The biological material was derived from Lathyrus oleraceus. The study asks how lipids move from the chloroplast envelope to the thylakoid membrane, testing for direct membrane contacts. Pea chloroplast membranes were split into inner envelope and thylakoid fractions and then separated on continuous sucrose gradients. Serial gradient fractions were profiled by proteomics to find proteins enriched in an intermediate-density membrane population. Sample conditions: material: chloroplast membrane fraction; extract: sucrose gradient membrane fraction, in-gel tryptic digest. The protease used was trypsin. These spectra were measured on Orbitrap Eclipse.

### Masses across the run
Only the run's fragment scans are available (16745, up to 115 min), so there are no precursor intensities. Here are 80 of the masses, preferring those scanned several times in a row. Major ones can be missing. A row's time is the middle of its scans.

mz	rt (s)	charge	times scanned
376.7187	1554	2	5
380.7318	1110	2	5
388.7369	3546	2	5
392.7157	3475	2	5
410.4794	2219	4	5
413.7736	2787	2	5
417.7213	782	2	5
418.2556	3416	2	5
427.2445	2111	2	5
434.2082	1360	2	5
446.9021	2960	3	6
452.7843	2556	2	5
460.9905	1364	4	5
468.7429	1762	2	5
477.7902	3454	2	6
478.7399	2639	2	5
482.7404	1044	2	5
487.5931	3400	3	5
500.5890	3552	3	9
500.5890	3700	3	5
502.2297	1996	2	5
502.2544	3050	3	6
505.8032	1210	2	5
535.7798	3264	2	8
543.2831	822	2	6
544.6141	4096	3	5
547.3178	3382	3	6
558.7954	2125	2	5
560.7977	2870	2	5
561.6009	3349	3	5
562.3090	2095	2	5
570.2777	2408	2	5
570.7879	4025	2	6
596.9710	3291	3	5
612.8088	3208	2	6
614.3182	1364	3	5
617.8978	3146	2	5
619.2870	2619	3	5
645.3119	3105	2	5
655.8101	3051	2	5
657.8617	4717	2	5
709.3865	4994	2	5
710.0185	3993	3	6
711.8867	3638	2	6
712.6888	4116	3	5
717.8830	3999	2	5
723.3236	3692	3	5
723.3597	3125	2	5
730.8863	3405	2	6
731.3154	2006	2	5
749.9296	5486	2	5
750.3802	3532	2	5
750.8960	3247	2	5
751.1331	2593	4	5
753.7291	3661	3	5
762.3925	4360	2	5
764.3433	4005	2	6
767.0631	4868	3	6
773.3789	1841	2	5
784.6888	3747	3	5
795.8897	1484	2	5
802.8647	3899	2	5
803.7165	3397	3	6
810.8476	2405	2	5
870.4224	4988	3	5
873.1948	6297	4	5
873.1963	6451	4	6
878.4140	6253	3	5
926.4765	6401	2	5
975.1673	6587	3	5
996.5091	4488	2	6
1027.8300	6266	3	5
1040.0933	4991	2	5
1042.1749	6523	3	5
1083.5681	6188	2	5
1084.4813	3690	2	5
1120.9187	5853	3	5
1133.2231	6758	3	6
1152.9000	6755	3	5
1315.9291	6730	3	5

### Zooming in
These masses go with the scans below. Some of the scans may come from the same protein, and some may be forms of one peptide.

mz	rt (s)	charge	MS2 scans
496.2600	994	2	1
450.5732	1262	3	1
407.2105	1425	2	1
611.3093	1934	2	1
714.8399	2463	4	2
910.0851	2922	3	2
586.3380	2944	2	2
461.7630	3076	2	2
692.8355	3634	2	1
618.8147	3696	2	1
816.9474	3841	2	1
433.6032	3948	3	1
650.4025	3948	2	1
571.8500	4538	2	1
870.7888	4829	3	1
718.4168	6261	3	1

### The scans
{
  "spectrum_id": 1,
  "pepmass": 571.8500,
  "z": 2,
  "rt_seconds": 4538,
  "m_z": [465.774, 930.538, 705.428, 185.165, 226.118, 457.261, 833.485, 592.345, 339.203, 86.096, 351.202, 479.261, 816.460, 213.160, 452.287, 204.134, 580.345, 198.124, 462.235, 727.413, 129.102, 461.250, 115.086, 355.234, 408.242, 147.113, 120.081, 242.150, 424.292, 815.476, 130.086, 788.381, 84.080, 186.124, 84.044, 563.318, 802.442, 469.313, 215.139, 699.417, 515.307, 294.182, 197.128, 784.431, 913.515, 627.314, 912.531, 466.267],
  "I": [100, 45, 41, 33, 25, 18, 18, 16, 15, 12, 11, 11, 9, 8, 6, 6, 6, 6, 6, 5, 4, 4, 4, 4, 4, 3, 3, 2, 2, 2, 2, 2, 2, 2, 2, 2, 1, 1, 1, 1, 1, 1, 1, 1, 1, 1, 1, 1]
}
Proposed sequence: IVPQLIQFGK
Reliability: near certain, 99%
Interpreted peaks: imm. Q-NH3 84.044 | imm. K-NH3 84.080 | imm. L/I 86.096 | imm. F 120.081 | y1-H2O 129.102 | y1-NH3 130.086 | y1 147.113 | a2 185.165 | y2-H2O 186.124 | internal-VP 197.128 | internal-PQ-CO 198.124 | y2 204.134 | b2 213.160 | internal-PQ 226.118 | internal-QL 242.150 | internal-PQL 339.203 | y3 351.202 | internal-QLI 355.234 | internal-PQLI 452.287 | y8-NH3 2+ 457.261 | y4-H2O 461.250 | y4-NH3 462.235 | y8 2+ 465.774 | y4 479.261 | y9 2+ 515.307 | internal-PQLIQ 580.345 | y5 592.345 | y6 705.428 | internal-PQLIQF 727.413 | y7-NH3 816.460 | y7 833.485 | y8-NH3 913.515 | y8 930.538

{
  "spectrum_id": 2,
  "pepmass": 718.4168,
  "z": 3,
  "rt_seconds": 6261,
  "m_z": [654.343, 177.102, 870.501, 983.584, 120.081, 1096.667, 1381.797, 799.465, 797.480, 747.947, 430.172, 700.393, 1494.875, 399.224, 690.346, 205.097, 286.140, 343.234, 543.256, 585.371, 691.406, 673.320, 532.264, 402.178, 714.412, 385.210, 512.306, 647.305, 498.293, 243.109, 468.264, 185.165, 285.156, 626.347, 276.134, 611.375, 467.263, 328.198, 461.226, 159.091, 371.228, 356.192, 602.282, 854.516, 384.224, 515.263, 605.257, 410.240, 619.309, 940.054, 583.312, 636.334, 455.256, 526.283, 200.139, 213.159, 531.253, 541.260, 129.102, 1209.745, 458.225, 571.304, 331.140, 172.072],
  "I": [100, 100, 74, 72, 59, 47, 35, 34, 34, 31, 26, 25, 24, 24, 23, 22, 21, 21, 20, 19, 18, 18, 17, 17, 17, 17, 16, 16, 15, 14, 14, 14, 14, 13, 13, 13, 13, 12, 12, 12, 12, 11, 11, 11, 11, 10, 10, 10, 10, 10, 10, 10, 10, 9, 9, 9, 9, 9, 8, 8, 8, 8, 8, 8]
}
Proposed sequence: GFAGNIVLGDIIIAVDNKPVK
Reliability: near certain, 99%
Interpreted peaks: imm. F 120.081 | y1-H2O 129.102 | internal-GN 172.072 | a2 177.102 | internal-IV-CO 185.165 | b2 205.097 | internal-IV 213.159 | internal-AGN 243.109 | b3 276.134 | internal-GNI 285.156 | internal-LGD 286.140 | y3 343.234 | internal-AGNI 356.192 | internal-GNIV 384.224 | internal-VLGD 385.210 | internal-LGDI 399.224 | b5-NH3 430.172 | b6-NH3 543.256 | y5 585.371 | y13 2+ 691.406 | y6 700.393 | y14 2+ 747.947 | y15 2+ 797.480 | y7 799.465 | y8 870.501 | y9 983.584 | y10 1096.667 | y11 1209.745 | y13 1381.797 | y14 1494.875

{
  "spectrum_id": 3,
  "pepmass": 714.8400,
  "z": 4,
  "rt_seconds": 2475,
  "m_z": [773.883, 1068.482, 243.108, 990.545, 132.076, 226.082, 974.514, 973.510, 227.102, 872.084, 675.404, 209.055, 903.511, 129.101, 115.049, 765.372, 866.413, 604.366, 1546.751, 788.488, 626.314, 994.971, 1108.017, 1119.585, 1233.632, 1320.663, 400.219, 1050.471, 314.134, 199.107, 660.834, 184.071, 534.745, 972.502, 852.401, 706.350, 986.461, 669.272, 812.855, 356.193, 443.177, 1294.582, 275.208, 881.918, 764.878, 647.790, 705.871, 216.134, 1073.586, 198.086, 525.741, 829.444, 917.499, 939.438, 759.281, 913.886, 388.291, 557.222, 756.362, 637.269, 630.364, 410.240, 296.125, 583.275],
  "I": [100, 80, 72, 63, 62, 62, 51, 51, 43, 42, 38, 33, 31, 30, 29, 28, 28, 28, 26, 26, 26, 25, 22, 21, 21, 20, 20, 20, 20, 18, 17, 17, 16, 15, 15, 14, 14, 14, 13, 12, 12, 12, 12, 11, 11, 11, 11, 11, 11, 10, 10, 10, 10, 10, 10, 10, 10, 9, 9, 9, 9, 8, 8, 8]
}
Proposed sequence: NQPSSKPEPESEPESNESDLASELKK
Reliability: near certain, 99%
Interpreted peaks: y1-H2O 129.101 | internal-PE-CO 199.107 | internal-SK 216.134 | b2-NH3 226.082 | internal-PE 227.102 | b2 243.108 | y2 275.208 | internal-PES-H2O 296.125 | internal-PES 314.134 | y3 388.291 | internal-PSSK 400.219 | internal-EPES 443.177 | internal-PESNE 557.222 | y5 604.366 | internal-PSSKPE 626.314 | y12 2+ 660.834 | internal-PEPESE 669.272 | y6 675.404 | y14-H2O 2+ 764.878 | y14-NH3 2+ 765.372 | y14 2+ 773.883 | y7 788.488 | y24 3+ 872.084 | y16 2+ 881.918 | y8 903.511 | y9-NH3 973.510 | y9-NH3 isotope 974.514 | y18-NH3 2+ 986.461 | y9 990.545 | y18 2+ 994.971 | y20 2+ 1108.017 | y10 1119.585 | y11 1233.632 | y12 1320.663 | y14 1546.751

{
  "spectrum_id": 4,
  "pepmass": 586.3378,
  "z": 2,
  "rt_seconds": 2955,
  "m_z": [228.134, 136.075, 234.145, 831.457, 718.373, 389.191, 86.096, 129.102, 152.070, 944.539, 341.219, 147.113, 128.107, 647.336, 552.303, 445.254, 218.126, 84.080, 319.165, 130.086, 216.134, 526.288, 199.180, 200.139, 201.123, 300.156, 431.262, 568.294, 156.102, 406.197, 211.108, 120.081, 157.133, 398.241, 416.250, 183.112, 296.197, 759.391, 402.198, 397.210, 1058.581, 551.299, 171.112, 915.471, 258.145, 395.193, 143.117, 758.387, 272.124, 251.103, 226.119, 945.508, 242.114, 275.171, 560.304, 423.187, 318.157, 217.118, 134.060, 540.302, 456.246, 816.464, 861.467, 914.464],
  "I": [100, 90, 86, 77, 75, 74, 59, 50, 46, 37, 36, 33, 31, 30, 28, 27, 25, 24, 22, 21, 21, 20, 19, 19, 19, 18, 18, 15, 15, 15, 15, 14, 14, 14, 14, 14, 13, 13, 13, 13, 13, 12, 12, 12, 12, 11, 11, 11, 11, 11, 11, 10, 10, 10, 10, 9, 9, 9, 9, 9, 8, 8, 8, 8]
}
Proposed sequence: INILASEGVQK
Reliability: near certain, 99%
Interpreted peaks: imm. K-NH3 84.080 | imm. L/I 86.096 | y1-H2O 129.102 | y1-NH3 130.086 | y1 147.113 | a2 200.139 | b2-NH3 211.108 | b2 228.134 | y2-NH3 258.145 | y2 275.171 | b3 341.219 | y4 431.262 | y5 560.304 | y6 647.336 | y7 718.373 | y8 831.457 | y9 944.539 | y10 1058.581

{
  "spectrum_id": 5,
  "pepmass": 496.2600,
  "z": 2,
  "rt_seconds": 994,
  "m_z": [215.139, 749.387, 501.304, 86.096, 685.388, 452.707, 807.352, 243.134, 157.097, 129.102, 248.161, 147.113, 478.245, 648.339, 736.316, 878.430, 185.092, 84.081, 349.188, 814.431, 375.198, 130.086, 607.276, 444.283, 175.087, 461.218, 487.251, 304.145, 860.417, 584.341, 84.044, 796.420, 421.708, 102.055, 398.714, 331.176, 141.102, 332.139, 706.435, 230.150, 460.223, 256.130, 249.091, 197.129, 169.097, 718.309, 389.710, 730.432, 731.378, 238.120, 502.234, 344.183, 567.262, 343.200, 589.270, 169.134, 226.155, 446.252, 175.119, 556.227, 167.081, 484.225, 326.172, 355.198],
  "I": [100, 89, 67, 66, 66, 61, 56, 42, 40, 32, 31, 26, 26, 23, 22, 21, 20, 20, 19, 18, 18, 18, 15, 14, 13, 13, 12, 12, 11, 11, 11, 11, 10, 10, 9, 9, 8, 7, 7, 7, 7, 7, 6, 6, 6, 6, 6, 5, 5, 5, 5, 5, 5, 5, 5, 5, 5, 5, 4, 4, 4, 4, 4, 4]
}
Proposed sequence: LETM(ox)GPVTK
Reliability: near certain, 99%
Interpreted peaks: imm. E-H2O 84.044 | imm. K-NH3 84.081 | imm. L/I 86.096 | imm. E 102.055 | y1-H2O 129.102 | y1-NH3 130.086 | y1 147.113 | internal-PV-CO 169.134 | internal-PV 197.129 | a2 215.139 | y2-H2O 230.150 | b2 243.134 | y2 248.161 | internal-TM(ox) 249.091 | b3-H2O 326.172 | y7-CH4SO 2+ 343.200 | b3 344.183 | internal-GPVT 355.198 | y7 2+ 375.198 | y4 444.283 | prec-H2O 2+ 487.251 | y5 501.304 | y6-CH4SO 584.341 | y6 648.339 | y7-CH4SO 685.388 | y7-H2O 731.378 | y7 749.387 | y8-CH4SO 814.431 | y8-H2O 860.417 | y8 878.430

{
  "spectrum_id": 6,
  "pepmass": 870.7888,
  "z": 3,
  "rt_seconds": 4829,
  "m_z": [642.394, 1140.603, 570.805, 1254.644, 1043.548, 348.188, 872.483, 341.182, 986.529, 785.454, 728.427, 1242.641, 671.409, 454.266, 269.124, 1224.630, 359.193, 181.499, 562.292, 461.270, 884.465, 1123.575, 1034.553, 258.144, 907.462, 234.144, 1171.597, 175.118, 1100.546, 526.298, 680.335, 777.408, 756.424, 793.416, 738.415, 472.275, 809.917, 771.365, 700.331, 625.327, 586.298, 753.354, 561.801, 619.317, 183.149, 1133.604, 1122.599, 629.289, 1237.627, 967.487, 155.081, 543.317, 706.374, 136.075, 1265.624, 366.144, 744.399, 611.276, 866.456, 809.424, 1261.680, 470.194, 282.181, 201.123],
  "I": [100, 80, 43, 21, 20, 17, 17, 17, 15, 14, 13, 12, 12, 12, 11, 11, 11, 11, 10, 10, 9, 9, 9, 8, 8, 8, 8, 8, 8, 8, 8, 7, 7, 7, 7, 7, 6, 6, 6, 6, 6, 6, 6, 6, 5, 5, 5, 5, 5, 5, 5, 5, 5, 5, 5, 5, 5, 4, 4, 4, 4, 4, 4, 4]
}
Proposed sequence: TGVTIGGGIQTDAAINPGNSGGPLLNSK as its M+1 isotope
Reliability: near certain, 99%
Interpreted peaks: internal-PG 155.081 | internal-VT 201.123 | y2 234.144 | b3 258.144 | internal-NPG 269.124 | b4-H2O 341.182 | y3 348.188 | b4 359.193 | b5-H2O 454.266 | y4 461.270 | b5 472.275 | y12-H2O 2+ 561.801 | y12-NH3 2+ 562.292 | y12 2+ 570.805 | y13-NH3 2+ 619.317 | b8-H2O 625.327 | y6 671.409 | y7 728.427 | b9-H2O 738.415 | b9 756.424 | y8 785.454 | y9 872.483 | y10 986.529 | y11 1043.548 | y12-H2O 1122.599 | y12-NH3 1123.575 | y12 1140.603 | b13 1171.597 | b14-H2O 1224.630 | y13-NH3 1237.627 | b14 1242.641 | y13 1254.644

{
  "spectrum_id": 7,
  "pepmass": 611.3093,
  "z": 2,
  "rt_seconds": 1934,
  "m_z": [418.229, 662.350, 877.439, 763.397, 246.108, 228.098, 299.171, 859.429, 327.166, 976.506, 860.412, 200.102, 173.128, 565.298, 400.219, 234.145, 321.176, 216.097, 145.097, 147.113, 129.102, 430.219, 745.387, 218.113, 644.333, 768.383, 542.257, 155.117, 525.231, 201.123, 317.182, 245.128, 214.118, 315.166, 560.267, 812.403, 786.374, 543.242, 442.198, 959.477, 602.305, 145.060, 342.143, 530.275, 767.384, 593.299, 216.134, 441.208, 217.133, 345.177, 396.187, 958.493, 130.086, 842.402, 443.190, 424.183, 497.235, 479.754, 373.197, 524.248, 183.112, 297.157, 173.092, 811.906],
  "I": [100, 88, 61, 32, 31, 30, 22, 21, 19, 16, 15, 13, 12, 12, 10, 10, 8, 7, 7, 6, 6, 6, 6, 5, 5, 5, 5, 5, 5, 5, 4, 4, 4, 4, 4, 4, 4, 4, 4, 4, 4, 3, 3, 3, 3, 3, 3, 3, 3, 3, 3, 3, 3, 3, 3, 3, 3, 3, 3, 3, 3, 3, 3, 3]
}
Proposed sequence: SGTVNTPFPSSK
Reliability: near certain, 99%
Interpreted peaks: y1-H2O 129.102 | y1-NH3 130.086 | b2 145.060 | y1 147.113 | internal-TV-CO 173.128 | internal-TV-H2O 183.112 | internal-TV 201.123 | internal-VN 214.118 | internal-NT 216.097 | y2-H2O 216.134 | internal-PF-CO 217.133 | a3 218.113 | b3-H2O 228.098 | y2 234.145 | internal-PF 245.128 | b3 246.108 | internal-TVN-H2O 297.157 | internal-TVN 315.166 | a4 317.182 | y3 321.176 | b4-H2O 327.166 | b4 345.177 | y7-H2O 2+ 373.197 | y4-H2O 400.219 | y4 418.229 | y8-H2O 2+ 430.219 | b5-H2O 441.208 | y9-H2O 2+ 479.754 | y10-H2O 2+ 530.275 | b6-H2O 542.257 | b6-NH3 543.242 | b6 560.267 | y5 565.298 | prec-H2O 2+ 602.305 | y6-H2O 644.333 | y6 662.350 | y7-H2O 745.387 | y7 763.397 | b8-H2O 786.374 | y8-H2O 859.429 | y8-NH3 860.412 | y8 877.439 | y9-H2O 958.493 | y9-NH3 959.477 | y9 976.506

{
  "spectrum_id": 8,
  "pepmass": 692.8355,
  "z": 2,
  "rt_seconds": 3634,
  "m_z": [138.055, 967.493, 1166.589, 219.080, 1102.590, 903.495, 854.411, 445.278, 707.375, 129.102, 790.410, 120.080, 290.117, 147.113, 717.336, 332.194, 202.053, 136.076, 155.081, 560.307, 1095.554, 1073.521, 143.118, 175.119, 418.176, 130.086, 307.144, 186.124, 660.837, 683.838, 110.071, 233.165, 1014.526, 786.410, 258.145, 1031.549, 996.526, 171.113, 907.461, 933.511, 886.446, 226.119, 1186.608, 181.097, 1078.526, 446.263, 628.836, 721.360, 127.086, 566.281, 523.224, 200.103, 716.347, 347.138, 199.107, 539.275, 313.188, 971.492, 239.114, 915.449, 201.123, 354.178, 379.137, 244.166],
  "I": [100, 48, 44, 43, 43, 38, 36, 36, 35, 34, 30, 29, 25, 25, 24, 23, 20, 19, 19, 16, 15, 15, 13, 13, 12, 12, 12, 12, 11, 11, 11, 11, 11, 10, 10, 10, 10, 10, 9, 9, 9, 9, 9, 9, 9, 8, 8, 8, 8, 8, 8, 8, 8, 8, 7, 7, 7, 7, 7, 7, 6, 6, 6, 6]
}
Proposed sequence: AM(ox)AQLM(ox)FDLGQK
Reliability: near certain, 99%
Interpreted peaks: imm. F 120.080 | y1-H2O 129.102 | y1-NH3 130.086 | y1 147.113 | b2-CH4SO 155.081 | b2 219.080 | b3-CH4SO 226.119 | y2-NH3 258.145 | b3 290.117 | internal-AQL 313.188 | y3 332.194 | internal-M(ox)AQ 347.138 | b4-CH4SO 354.178 | b4 418.176 | y4 445.278 | internal-LM(ox)FD 523.224 | y9-H2O 2+ 539.275 | y5 560.307 | prec-CH4SO 2+ 660.837 | y6 707.375 | y7-CH4SO 790.410 | y7 854.411 | y8-CH4SO 903.495 | y8 967.493 | y9-CH4SO 1031.549 | y9-NH3 1078.526 | y9 1095.554 | y10-CH4SO 1102.590 | y10 1166.589

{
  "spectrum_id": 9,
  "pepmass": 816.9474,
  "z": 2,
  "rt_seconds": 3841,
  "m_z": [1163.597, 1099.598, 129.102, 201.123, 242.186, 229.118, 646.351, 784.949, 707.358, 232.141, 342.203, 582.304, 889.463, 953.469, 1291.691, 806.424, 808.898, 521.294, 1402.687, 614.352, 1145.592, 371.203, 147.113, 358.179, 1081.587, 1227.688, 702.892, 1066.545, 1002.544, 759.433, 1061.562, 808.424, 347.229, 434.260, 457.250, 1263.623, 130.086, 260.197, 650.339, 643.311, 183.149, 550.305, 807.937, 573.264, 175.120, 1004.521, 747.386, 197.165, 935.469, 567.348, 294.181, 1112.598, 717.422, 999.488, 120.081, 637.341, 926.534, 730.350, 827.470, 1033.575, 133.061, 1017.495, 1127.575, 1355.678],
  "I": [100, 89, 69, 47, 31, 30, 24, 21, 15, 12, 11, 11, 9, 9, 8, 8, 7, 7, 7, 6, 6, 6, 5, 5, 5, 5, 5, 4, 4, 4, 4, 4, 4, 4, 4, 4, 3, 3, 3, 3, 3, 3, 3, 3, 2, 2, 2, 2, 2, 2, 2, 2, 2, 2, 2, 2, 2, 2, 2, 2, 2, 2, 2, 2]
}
Proposed sequence: DILKPIM(ox)VGESSSLK
Reliability: near certain, 99%
Interpreted peaks: y1-H2O 129.102 | y1-NH3 130.086 | y1 147.113 | a2 201.123 | b2 229.118 | y2-H2O 242.186 | y2 260.197 | b3 342.203 | y3 347.229 | internal-PIM(ox) 358.179 | y4 434.260 | internal-PIM(ox)V 457.250 | y5 521.294 | y11-CH4SO 2+ 550.305 | b5 567.348 | y11 2+ 582.304 | y12-CH4SO 2+ 614.352 | y12-H2O 2+ 637.341 | internal-PIM(ox)VGE 643.311 | y12 2+ 646.351 | y6 650.339 | y13 2+ 702.892 | y7 707.358 | y14 2+ 759.433 | prec-CH4SO 2+ 784.949 | y8 806.424 | prec-H2O 2+ 807.937 | b7 827.470 | y9-CH4SO 889.463 | b8 926.534 | y9 953.469 | y10-CH4SO 1002.544 | y10 1066.545 | y11-CH4SO 1099.598 | b10 1112.598 | y11-H2O 1145.592 | y11 1163.597 | y12-CH4SO 1227.688 | y12 1291.691 | b13-H2O 1355.678
Looks chimeric with: RVDELFSTIPEDGR, charge 2, m/z 817.41; its peaks: y1 175.120 | y2 232.141 | b3 371.203 | y5 573.264 | b9 1061.562 | y11 1263.623 | b12 1402.687

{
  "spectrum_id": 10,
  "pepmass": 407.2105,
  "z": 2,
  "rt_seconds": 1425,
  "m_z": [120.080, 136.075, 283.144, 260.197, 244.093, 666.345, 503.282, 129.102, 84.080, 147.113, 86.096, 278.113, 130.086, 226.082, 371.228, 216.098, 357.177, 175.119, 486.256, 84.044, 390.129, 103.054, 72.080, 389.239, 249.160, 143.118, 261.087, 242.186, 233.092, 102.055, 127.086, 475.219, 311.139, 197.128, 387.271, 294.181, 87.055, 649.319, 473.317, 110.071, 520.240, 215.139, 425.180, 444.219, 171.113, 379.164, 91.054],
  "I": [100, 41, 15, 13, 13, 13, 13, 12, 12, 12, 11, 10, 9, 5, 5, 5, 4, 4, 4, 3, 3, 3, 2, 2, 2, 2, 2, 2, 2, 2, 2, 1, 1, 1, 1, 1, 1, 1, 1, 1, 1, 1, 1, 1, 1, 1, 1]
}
Proposed sequence: no reliable match

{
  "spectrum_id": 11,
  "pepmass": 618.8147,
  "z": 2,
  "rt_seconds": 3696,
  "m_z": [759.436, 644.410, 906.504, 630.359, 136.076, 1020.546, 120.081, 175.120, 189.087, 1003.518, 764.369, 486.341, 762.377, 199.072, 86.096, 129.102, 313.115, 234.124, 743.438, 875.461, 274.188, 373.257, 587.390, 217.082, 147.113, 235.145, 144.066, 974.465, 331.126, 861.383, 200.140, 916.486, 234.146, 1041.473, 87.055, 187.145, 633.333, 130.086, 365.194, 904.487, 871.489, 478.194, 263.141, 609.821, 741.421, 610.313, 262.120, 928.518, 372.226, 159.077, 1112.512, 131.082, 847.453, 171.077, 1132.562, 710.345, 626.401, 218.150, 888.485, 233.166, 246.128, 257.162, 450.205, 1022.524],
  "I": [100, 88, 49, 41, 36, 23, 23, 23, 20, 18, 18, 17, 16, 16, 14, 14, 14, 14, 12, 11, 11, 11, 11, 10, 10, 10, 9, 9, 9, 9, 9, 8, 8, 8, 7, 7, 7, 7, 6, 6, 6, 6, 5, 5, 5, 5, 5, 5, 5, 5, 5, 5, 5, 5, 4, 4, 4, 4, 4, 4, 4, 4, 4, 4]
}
Proposed sequence: DTNFDGTLVVR
Reliability: near certain, 99%
Interpreted peaks: imm. L/I 86.096 | imm. N 87.055 | imm. F 120.081 | internal-GT-CO 131.082 | internal-GT 159.077 | y1 175.120 | a2 189.087 | b2-H2O 199.072 | b2 217.082 | internal-NF-CO 234.124 | y2-NH3 257.162 | internal-NF 262.120 | y2 274.188 | b3-H2O 313.115 | b3 331.126 | y3 373.257 | b4 478.194 | y4 486.341 | y5 587.390 | y6-H2O 626.401 | y6 644.410 | y7-H2O 741.421 | y7 759.436 | y8 906.504 | y9-NH3 1003.518 | y9 1020.546

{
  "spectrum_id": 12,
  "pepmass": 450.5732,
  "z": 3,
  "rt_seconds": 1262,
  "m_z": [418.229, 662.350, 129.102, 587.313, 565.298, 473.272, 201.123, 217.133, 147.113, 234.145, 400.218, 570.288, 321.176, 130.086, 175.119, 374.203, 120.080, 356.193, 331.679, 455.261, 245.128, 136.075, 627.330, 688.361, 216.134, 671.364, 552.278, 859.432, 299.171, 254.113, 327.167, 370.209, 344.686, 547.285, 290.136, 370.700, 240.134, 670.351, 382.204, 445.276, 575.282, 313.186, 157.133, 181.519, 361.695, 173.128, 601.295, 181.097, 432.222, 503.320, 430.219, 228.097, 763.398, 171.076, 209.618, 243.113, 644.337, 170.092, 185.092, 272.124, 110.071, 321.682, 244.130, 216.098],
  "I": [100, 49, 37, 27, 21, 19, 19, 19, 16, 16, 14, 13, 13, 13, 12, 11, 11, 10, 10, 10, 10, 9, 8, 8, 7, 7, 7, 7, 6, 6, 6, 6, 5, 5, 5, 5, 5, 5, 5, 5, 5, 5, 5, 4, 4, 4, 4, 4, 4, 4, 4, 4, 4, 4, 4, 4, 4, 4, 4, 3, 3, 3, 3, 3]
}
Relative to scan 7, the neutral mass is about 128.09 Da heavier. Shared peaks include that scan's y1, y2, y3, y4, y5, y6 and y7. Shifted by that mass: that scan's b3 to 374.203 (b4 here), b4 to 473.272 (b5 here), b6 to 688.361 (b7 here).
Proposed sequence: KSGTVNTPFPSSK
Reliability: near certain, 99%
Interpreted peaks: imm. F 120.080 | y1-H2O 129.102 | y1-NH3 130.086 | y1 147.113 | internal-TV-CO 173.128 | internal-PS 185.092 | internal-TV 201.123 | y4 2+ 209.618 | internal-NT 216.098 | b2 216.134 | internal-PF-CO 217.133 | y2 234.145 | internal-PF 245.128 | internal-PSS-H2O 254.113 | internal-PSS 272.124 | y3 321.176 | y6 2+ 331.679 | b7 2+ 344.686 | b4-H2O 356.193 | b4 374.203 | y7 2+ 382.204 | y4-H2O 400.218 | y4 418.229 | y8-H2O 2+ 430.219 | a5 445.276 | b5-H2O 455.261 | b5 473.272 | y5-H2O 547.285 | y5 565.298 | b6-NH3 570.288 | b6 587.313 | y6-H2O 644.337 | y6 662.350 | b7-H2O 670.351 | b7 688.361 | y7 763.398 | y8-H2O 859.432

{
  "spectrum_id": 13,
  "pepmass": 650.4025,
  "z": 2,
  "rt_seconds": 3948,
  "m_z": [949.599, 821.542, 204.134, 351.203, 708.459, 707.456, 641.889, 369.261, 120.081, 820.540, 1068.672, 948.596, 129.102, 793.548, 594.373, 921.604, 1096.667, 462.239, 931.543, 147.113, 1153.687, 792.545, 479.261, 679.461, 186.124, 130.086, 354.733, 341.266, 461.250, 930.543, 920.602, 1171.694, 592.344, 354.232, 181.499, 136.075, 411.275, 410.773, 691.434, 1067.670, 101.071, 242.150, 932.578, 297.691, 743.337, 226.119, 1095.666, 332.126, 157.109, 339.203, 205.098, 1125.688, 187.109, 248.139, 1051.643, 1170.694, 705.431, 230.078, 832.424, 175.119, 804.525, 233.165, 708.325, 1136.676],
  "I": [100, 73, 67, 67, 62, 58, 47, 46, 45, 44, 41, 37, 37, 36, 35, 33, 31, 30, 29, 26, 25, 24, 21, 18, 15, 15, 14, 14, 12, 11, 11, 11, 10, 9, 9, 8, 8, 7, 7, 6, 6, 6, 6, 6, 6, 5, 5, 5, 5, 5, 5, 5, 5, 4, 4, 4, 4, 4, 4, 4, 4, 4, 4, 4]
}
Proposed sequence: RIVPQLIQFGK as its M+1 isotope
Reliability: near certain, 99%
Interpreted peaks: imm. Q 101.071 | imm. F 120.081 | y1-H2O 129.102 | y1-NH3 130.086 | y1 147.113 | y2-H2O 186.124 | y2-NH3 187.109 | y2 204.134 | internal-FG 205.098 | internal-PQ 226.119 | internal-QL 242.150 | b5 2+ 297.691 | internal-PQL 339.203 | a3 341.266 | y3 351.203 | b6 2+ 354.232 | b6 2+ isotope 354.733 | b3 369.261 | b7 2+ 410.773 | b7 2+ isotope 411.275 | y4-H2O 461.250 | y4-NH3 462.239 | y4 479.261 | y5 592.344 | b5 594.373 | a6 679.461 | y6 705.431 | b6 707.456 | b6 isotope 708.459 | a7 792.545 | a7 isotope 793.548 | b7 820.540 | b7 isotope 821.542 | a8 920.602 | a8 isotope 921.604 | y8 930.543 | y8 isotope 931.543 | b8 948.596 | b8 isotope 949.599 | a9 1067.670 | a9 isotope 1068.672 | b9 1095.666 | b9 isotope 1096.667

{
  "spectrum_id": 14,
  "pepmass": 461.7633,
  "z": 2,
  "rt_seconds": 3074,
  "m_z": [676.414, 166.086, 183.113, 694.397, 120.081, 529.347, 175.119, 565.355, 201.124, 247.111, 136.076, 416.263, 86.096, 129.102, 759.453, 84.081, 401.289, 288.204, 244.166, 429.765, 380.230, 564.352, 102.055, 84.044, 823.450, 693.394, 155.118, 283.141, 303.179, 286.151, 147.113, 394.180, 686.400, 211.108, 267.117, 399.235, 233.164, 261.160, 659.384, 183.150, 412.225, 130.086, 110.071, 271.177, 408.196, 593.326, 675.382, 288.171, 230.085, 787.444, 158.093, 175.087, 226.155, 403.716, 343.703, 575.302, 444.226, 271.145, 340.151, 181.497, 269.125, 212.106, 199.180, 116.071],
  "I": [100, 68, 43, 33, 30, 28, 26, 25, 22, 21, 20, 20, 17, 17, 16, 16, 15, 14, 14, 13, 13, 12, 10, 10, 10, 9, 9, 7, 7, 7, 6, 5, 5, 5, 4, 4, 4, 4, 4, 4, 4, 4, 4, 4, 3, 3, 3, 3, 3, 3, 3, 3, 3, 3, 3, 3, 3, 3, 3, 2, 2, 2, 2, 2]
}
Proposed sequence: VM(ox)FLIQR
Reliability: near certain, 99%
Interpreted peaks: imm. Q-NH3 84.044 | imm. L/I 86.096 | imm. F 120.081 | y1-NH3 158.093 | y1 175.119 | b2-CH4SO 183.113 | b2 247.111 | y2-NH3 286.151 | y2 303.179 | y6-CH4SO 2+ 380.230 | b3 394.180 | y3-NH3 399.235 | y6-NH3 2+ 403.716 | internal-M(ox)FL 408.196 | y6 2+ 412.225 | y3 416.263 | prec-CH4SO 2+ 429.765 | y4 529.347 | y5-NH3 659.384 | y5 676.414 | y6-CH4SO 759.453 | y6 823.450

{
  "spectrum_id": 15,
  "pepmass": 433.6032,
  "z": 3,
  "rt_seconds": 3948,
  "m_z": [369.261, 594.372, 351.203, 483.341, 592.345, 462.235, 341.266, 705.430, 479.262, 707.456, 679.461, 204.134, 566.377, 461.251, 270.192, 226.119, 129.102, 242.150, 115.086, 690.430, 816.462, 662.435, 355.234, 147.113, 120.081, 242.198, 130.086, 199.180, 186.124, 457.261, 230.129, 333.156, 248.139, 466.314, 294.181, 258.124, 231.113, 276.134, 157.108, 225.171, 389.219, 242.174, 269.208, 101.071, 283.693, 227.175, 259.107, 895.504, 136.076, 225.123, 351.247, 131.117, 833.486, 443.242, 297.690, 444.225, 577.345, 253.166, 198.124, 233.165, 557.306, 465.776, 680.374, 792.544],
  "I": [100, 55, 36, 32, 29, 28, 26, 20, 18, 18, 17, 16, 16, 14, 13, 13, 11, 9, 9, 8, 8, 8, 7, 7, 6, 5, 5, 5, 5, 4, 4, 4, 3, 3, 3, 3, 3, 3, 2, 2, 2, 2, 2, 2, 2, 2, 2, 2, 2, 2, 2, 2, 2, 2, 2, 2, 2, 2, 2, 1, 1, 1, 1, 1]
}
Against scan 1, this peptide measures about 156.10 Da heavier. Shared peaks include that scan's y1, y2, y3, y4, y5, y6, y7 and y8 2+. Moved by the same mass: scan 1's b2 to 369.261 (b3 here).
Proposed sequence: RIVPQLIQFGK
Reliability: near certain, 99%
Interpreted peaks: imm. Q 101.071 | imm. F 120.081 | y1-H2O 129.102 | y1-NH3 130.086 | y1 147.113 | y2-H2O 186.124 | internal-PQ-CO 198.124 | internal-LI-CO 199.180 | y2 204.134 | internal-PQ 226.119 | internal-LI 227.175 | internal-QL 242.150 | a2 242.198 | internal-QF-CO 248.139 | b2-NH3 253.166 | b2 270.192 | internal-QF 276.134 | b5 2+ 297.690 | internal-QFG 333.156 | a3 341.266 | y3 351.203 | b3-H2O 351.247 | internal-QLI 355.234 | b3 369.261 | internal-IQF 389.219 | y8-NH3 2+ 457.261 | y4-H2O 461.251 | y4-NH3 462.235 | y8 2+ 465.776 | b4 466.314 | y4 479.262 | a5 566.377 | b5-NH3 577.345 | y5 592.345 | b5 594.372 | a6 679.461 | b6-NH3 690.430 | y6 705.430 | b6 707.456 | y7-NH3 816.462 | y7 833.486

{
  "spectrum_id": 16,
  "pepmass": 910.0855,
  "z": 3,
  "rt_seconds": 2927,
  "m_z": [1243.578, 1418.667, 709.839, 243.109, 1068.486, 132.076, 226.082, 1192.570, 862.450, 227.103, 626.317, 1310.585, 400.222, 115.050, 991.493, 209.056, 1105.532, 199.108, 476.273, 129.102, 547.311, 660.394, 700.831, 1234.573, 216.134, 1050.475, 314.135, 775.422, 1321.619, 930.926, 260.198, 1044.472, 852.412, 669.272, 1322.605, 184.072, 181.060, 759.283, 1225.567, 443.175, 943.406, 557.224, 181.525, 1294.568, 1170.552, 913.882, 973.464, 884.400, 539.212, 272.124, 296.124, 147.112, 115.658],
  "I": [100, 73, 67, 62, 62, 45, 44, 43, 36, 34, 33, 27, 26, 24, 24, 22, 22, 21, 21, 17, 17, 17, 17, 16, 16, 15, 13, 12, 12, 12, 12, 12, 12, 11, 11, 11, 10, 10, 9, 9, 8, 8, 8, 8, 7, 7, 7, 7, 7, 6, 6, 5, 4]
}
Against scan 3, the neutral mass is about 128.10 Da lighter. Shared peaks include that scan's b2. Shifted by that mass: that scan's y2 to 147.112 (y1 here), y3 to 260.198 (y2 here), y5 to 476.273 (y4 here), y6 to 547.311 (y5 here), y7 to 660.394 (y6 here).
Proposed sequence: NQPSSKPEPESEPESNESDLASELK
Reliability: near certain, 99%
Interpreted peaks: y1-H2O 129.102 | y1 147.112 | internal-PE-CO 199.108 | internal-SK 216.134 | b2-NH3 226.082 | internal-PE 227.103 | b2 243.109 | y2 260.198 | internal-PSS 272.124 | internal-PES-H2O 296.124 | internal-PES 314.135 | internal-PSSK 400.222 | internal-EPES 443.175 | y4 476.273 | y5 547.311 | internal-PESNE 557.224 | internal-PSSKPE 626.317 | y6 660.394 | internal-PEPESE 669.272 | y13-H2O 2+ 700.831 | y13 2+ 709.839 | y7 775.422 | y8 862.450 | y17 2+ 930.926 | y9 991.493 | y10 1105.532 | y11 1192.570 | y23-H2O 2+ 1234.573 | y23 2+ 1243.578 | b12 1310.585 | y12 1321.619 | y13 1418.667

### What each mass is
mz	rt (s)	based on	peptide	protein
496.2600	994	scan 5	LETM(ox)GPVTK	Cytochrome P450-dit2 (A0A9D5H125)
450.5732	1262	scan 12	KSGTVNTPFPSSK	Uncharacterized protein (A0A9D5ARS8)
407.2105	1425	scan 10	unknown	-
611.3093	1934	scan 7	SGTVNTPFPSSK	Uncharacterized protein (A0A9D5ARS8)
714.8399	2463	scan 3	NQPSSKPEPESEPESNESDLASELKK	Uncharacterized protein (A0A9D4YDF9)
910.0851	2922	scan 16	NQPSSKPEPESEPESNESDLASELK	Uncharacterized protein (A0A9D4YDF9)
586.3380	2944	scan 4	INILASEGVQK	Protease Do-like 8 (A0A9D5BG97)
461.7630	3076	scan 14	VM(ox)FLIQR	Protease Do-like 8 (A0A9D5BG97)
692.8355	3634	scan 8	AM(ox)AQLM(ox)FDLGQK	Uncharacterized protein (A0A9D5ARS8)
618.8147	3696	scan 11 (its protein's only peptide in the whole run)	DTNFDGTLVVR	Protein high chlorophyll fluorescent 107 (A0A9D4X9Z0) (rests on one peptide)
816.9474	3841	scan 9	DILKPIM(ox)VGESSSLK	Protease Do-like 8 (A0A9D5BG97)
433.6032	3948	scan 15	RIVPQLIQFGK	Protease Do-like 8 (A0A9D5BG97)
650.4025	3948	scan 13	RIVPQLIQFGK as its M+1 isotope	Protease Do-like 8 (A0A9D5BG97)
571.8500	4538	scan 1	IVPQLIQFGK	Protease Do-like 8 (A0A9D5BG97)
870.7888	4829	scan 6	TGVTIGGGIQTDAAINPGNSGGPLLNSK as its M+1 isotope	Protease Do-like 8 (A0A9D5BG97)
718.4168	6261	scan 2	GFAGNIVLGDIIIAVDNKPVK	Protease Do-like 8 (A0A9D5BG97)

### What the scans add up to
- Scans 1, 2, 4, 6, 9, 13, 14 and 15: 7 peptides of Protease Do-like 8 (KIW84_011892, A0A9D5BG97). These scans cover residues 194-204, 229-243, 277-304, 335-345, 392-412 and 430-436 of its 452 residues.
- Scans 3 and 16: 2 peptides of Uncharacterized protein (KIW84_023629, A0A9D4YDF9). These scans cover residues 60-85 of its 170 residues.
- Scans 7, 8 and 12: 3 peptides of Uncharacterized protein (KIW84_043425, A0A9D5ARS8). These scans cover residues 239-250 and 362-374 of its 414 residues.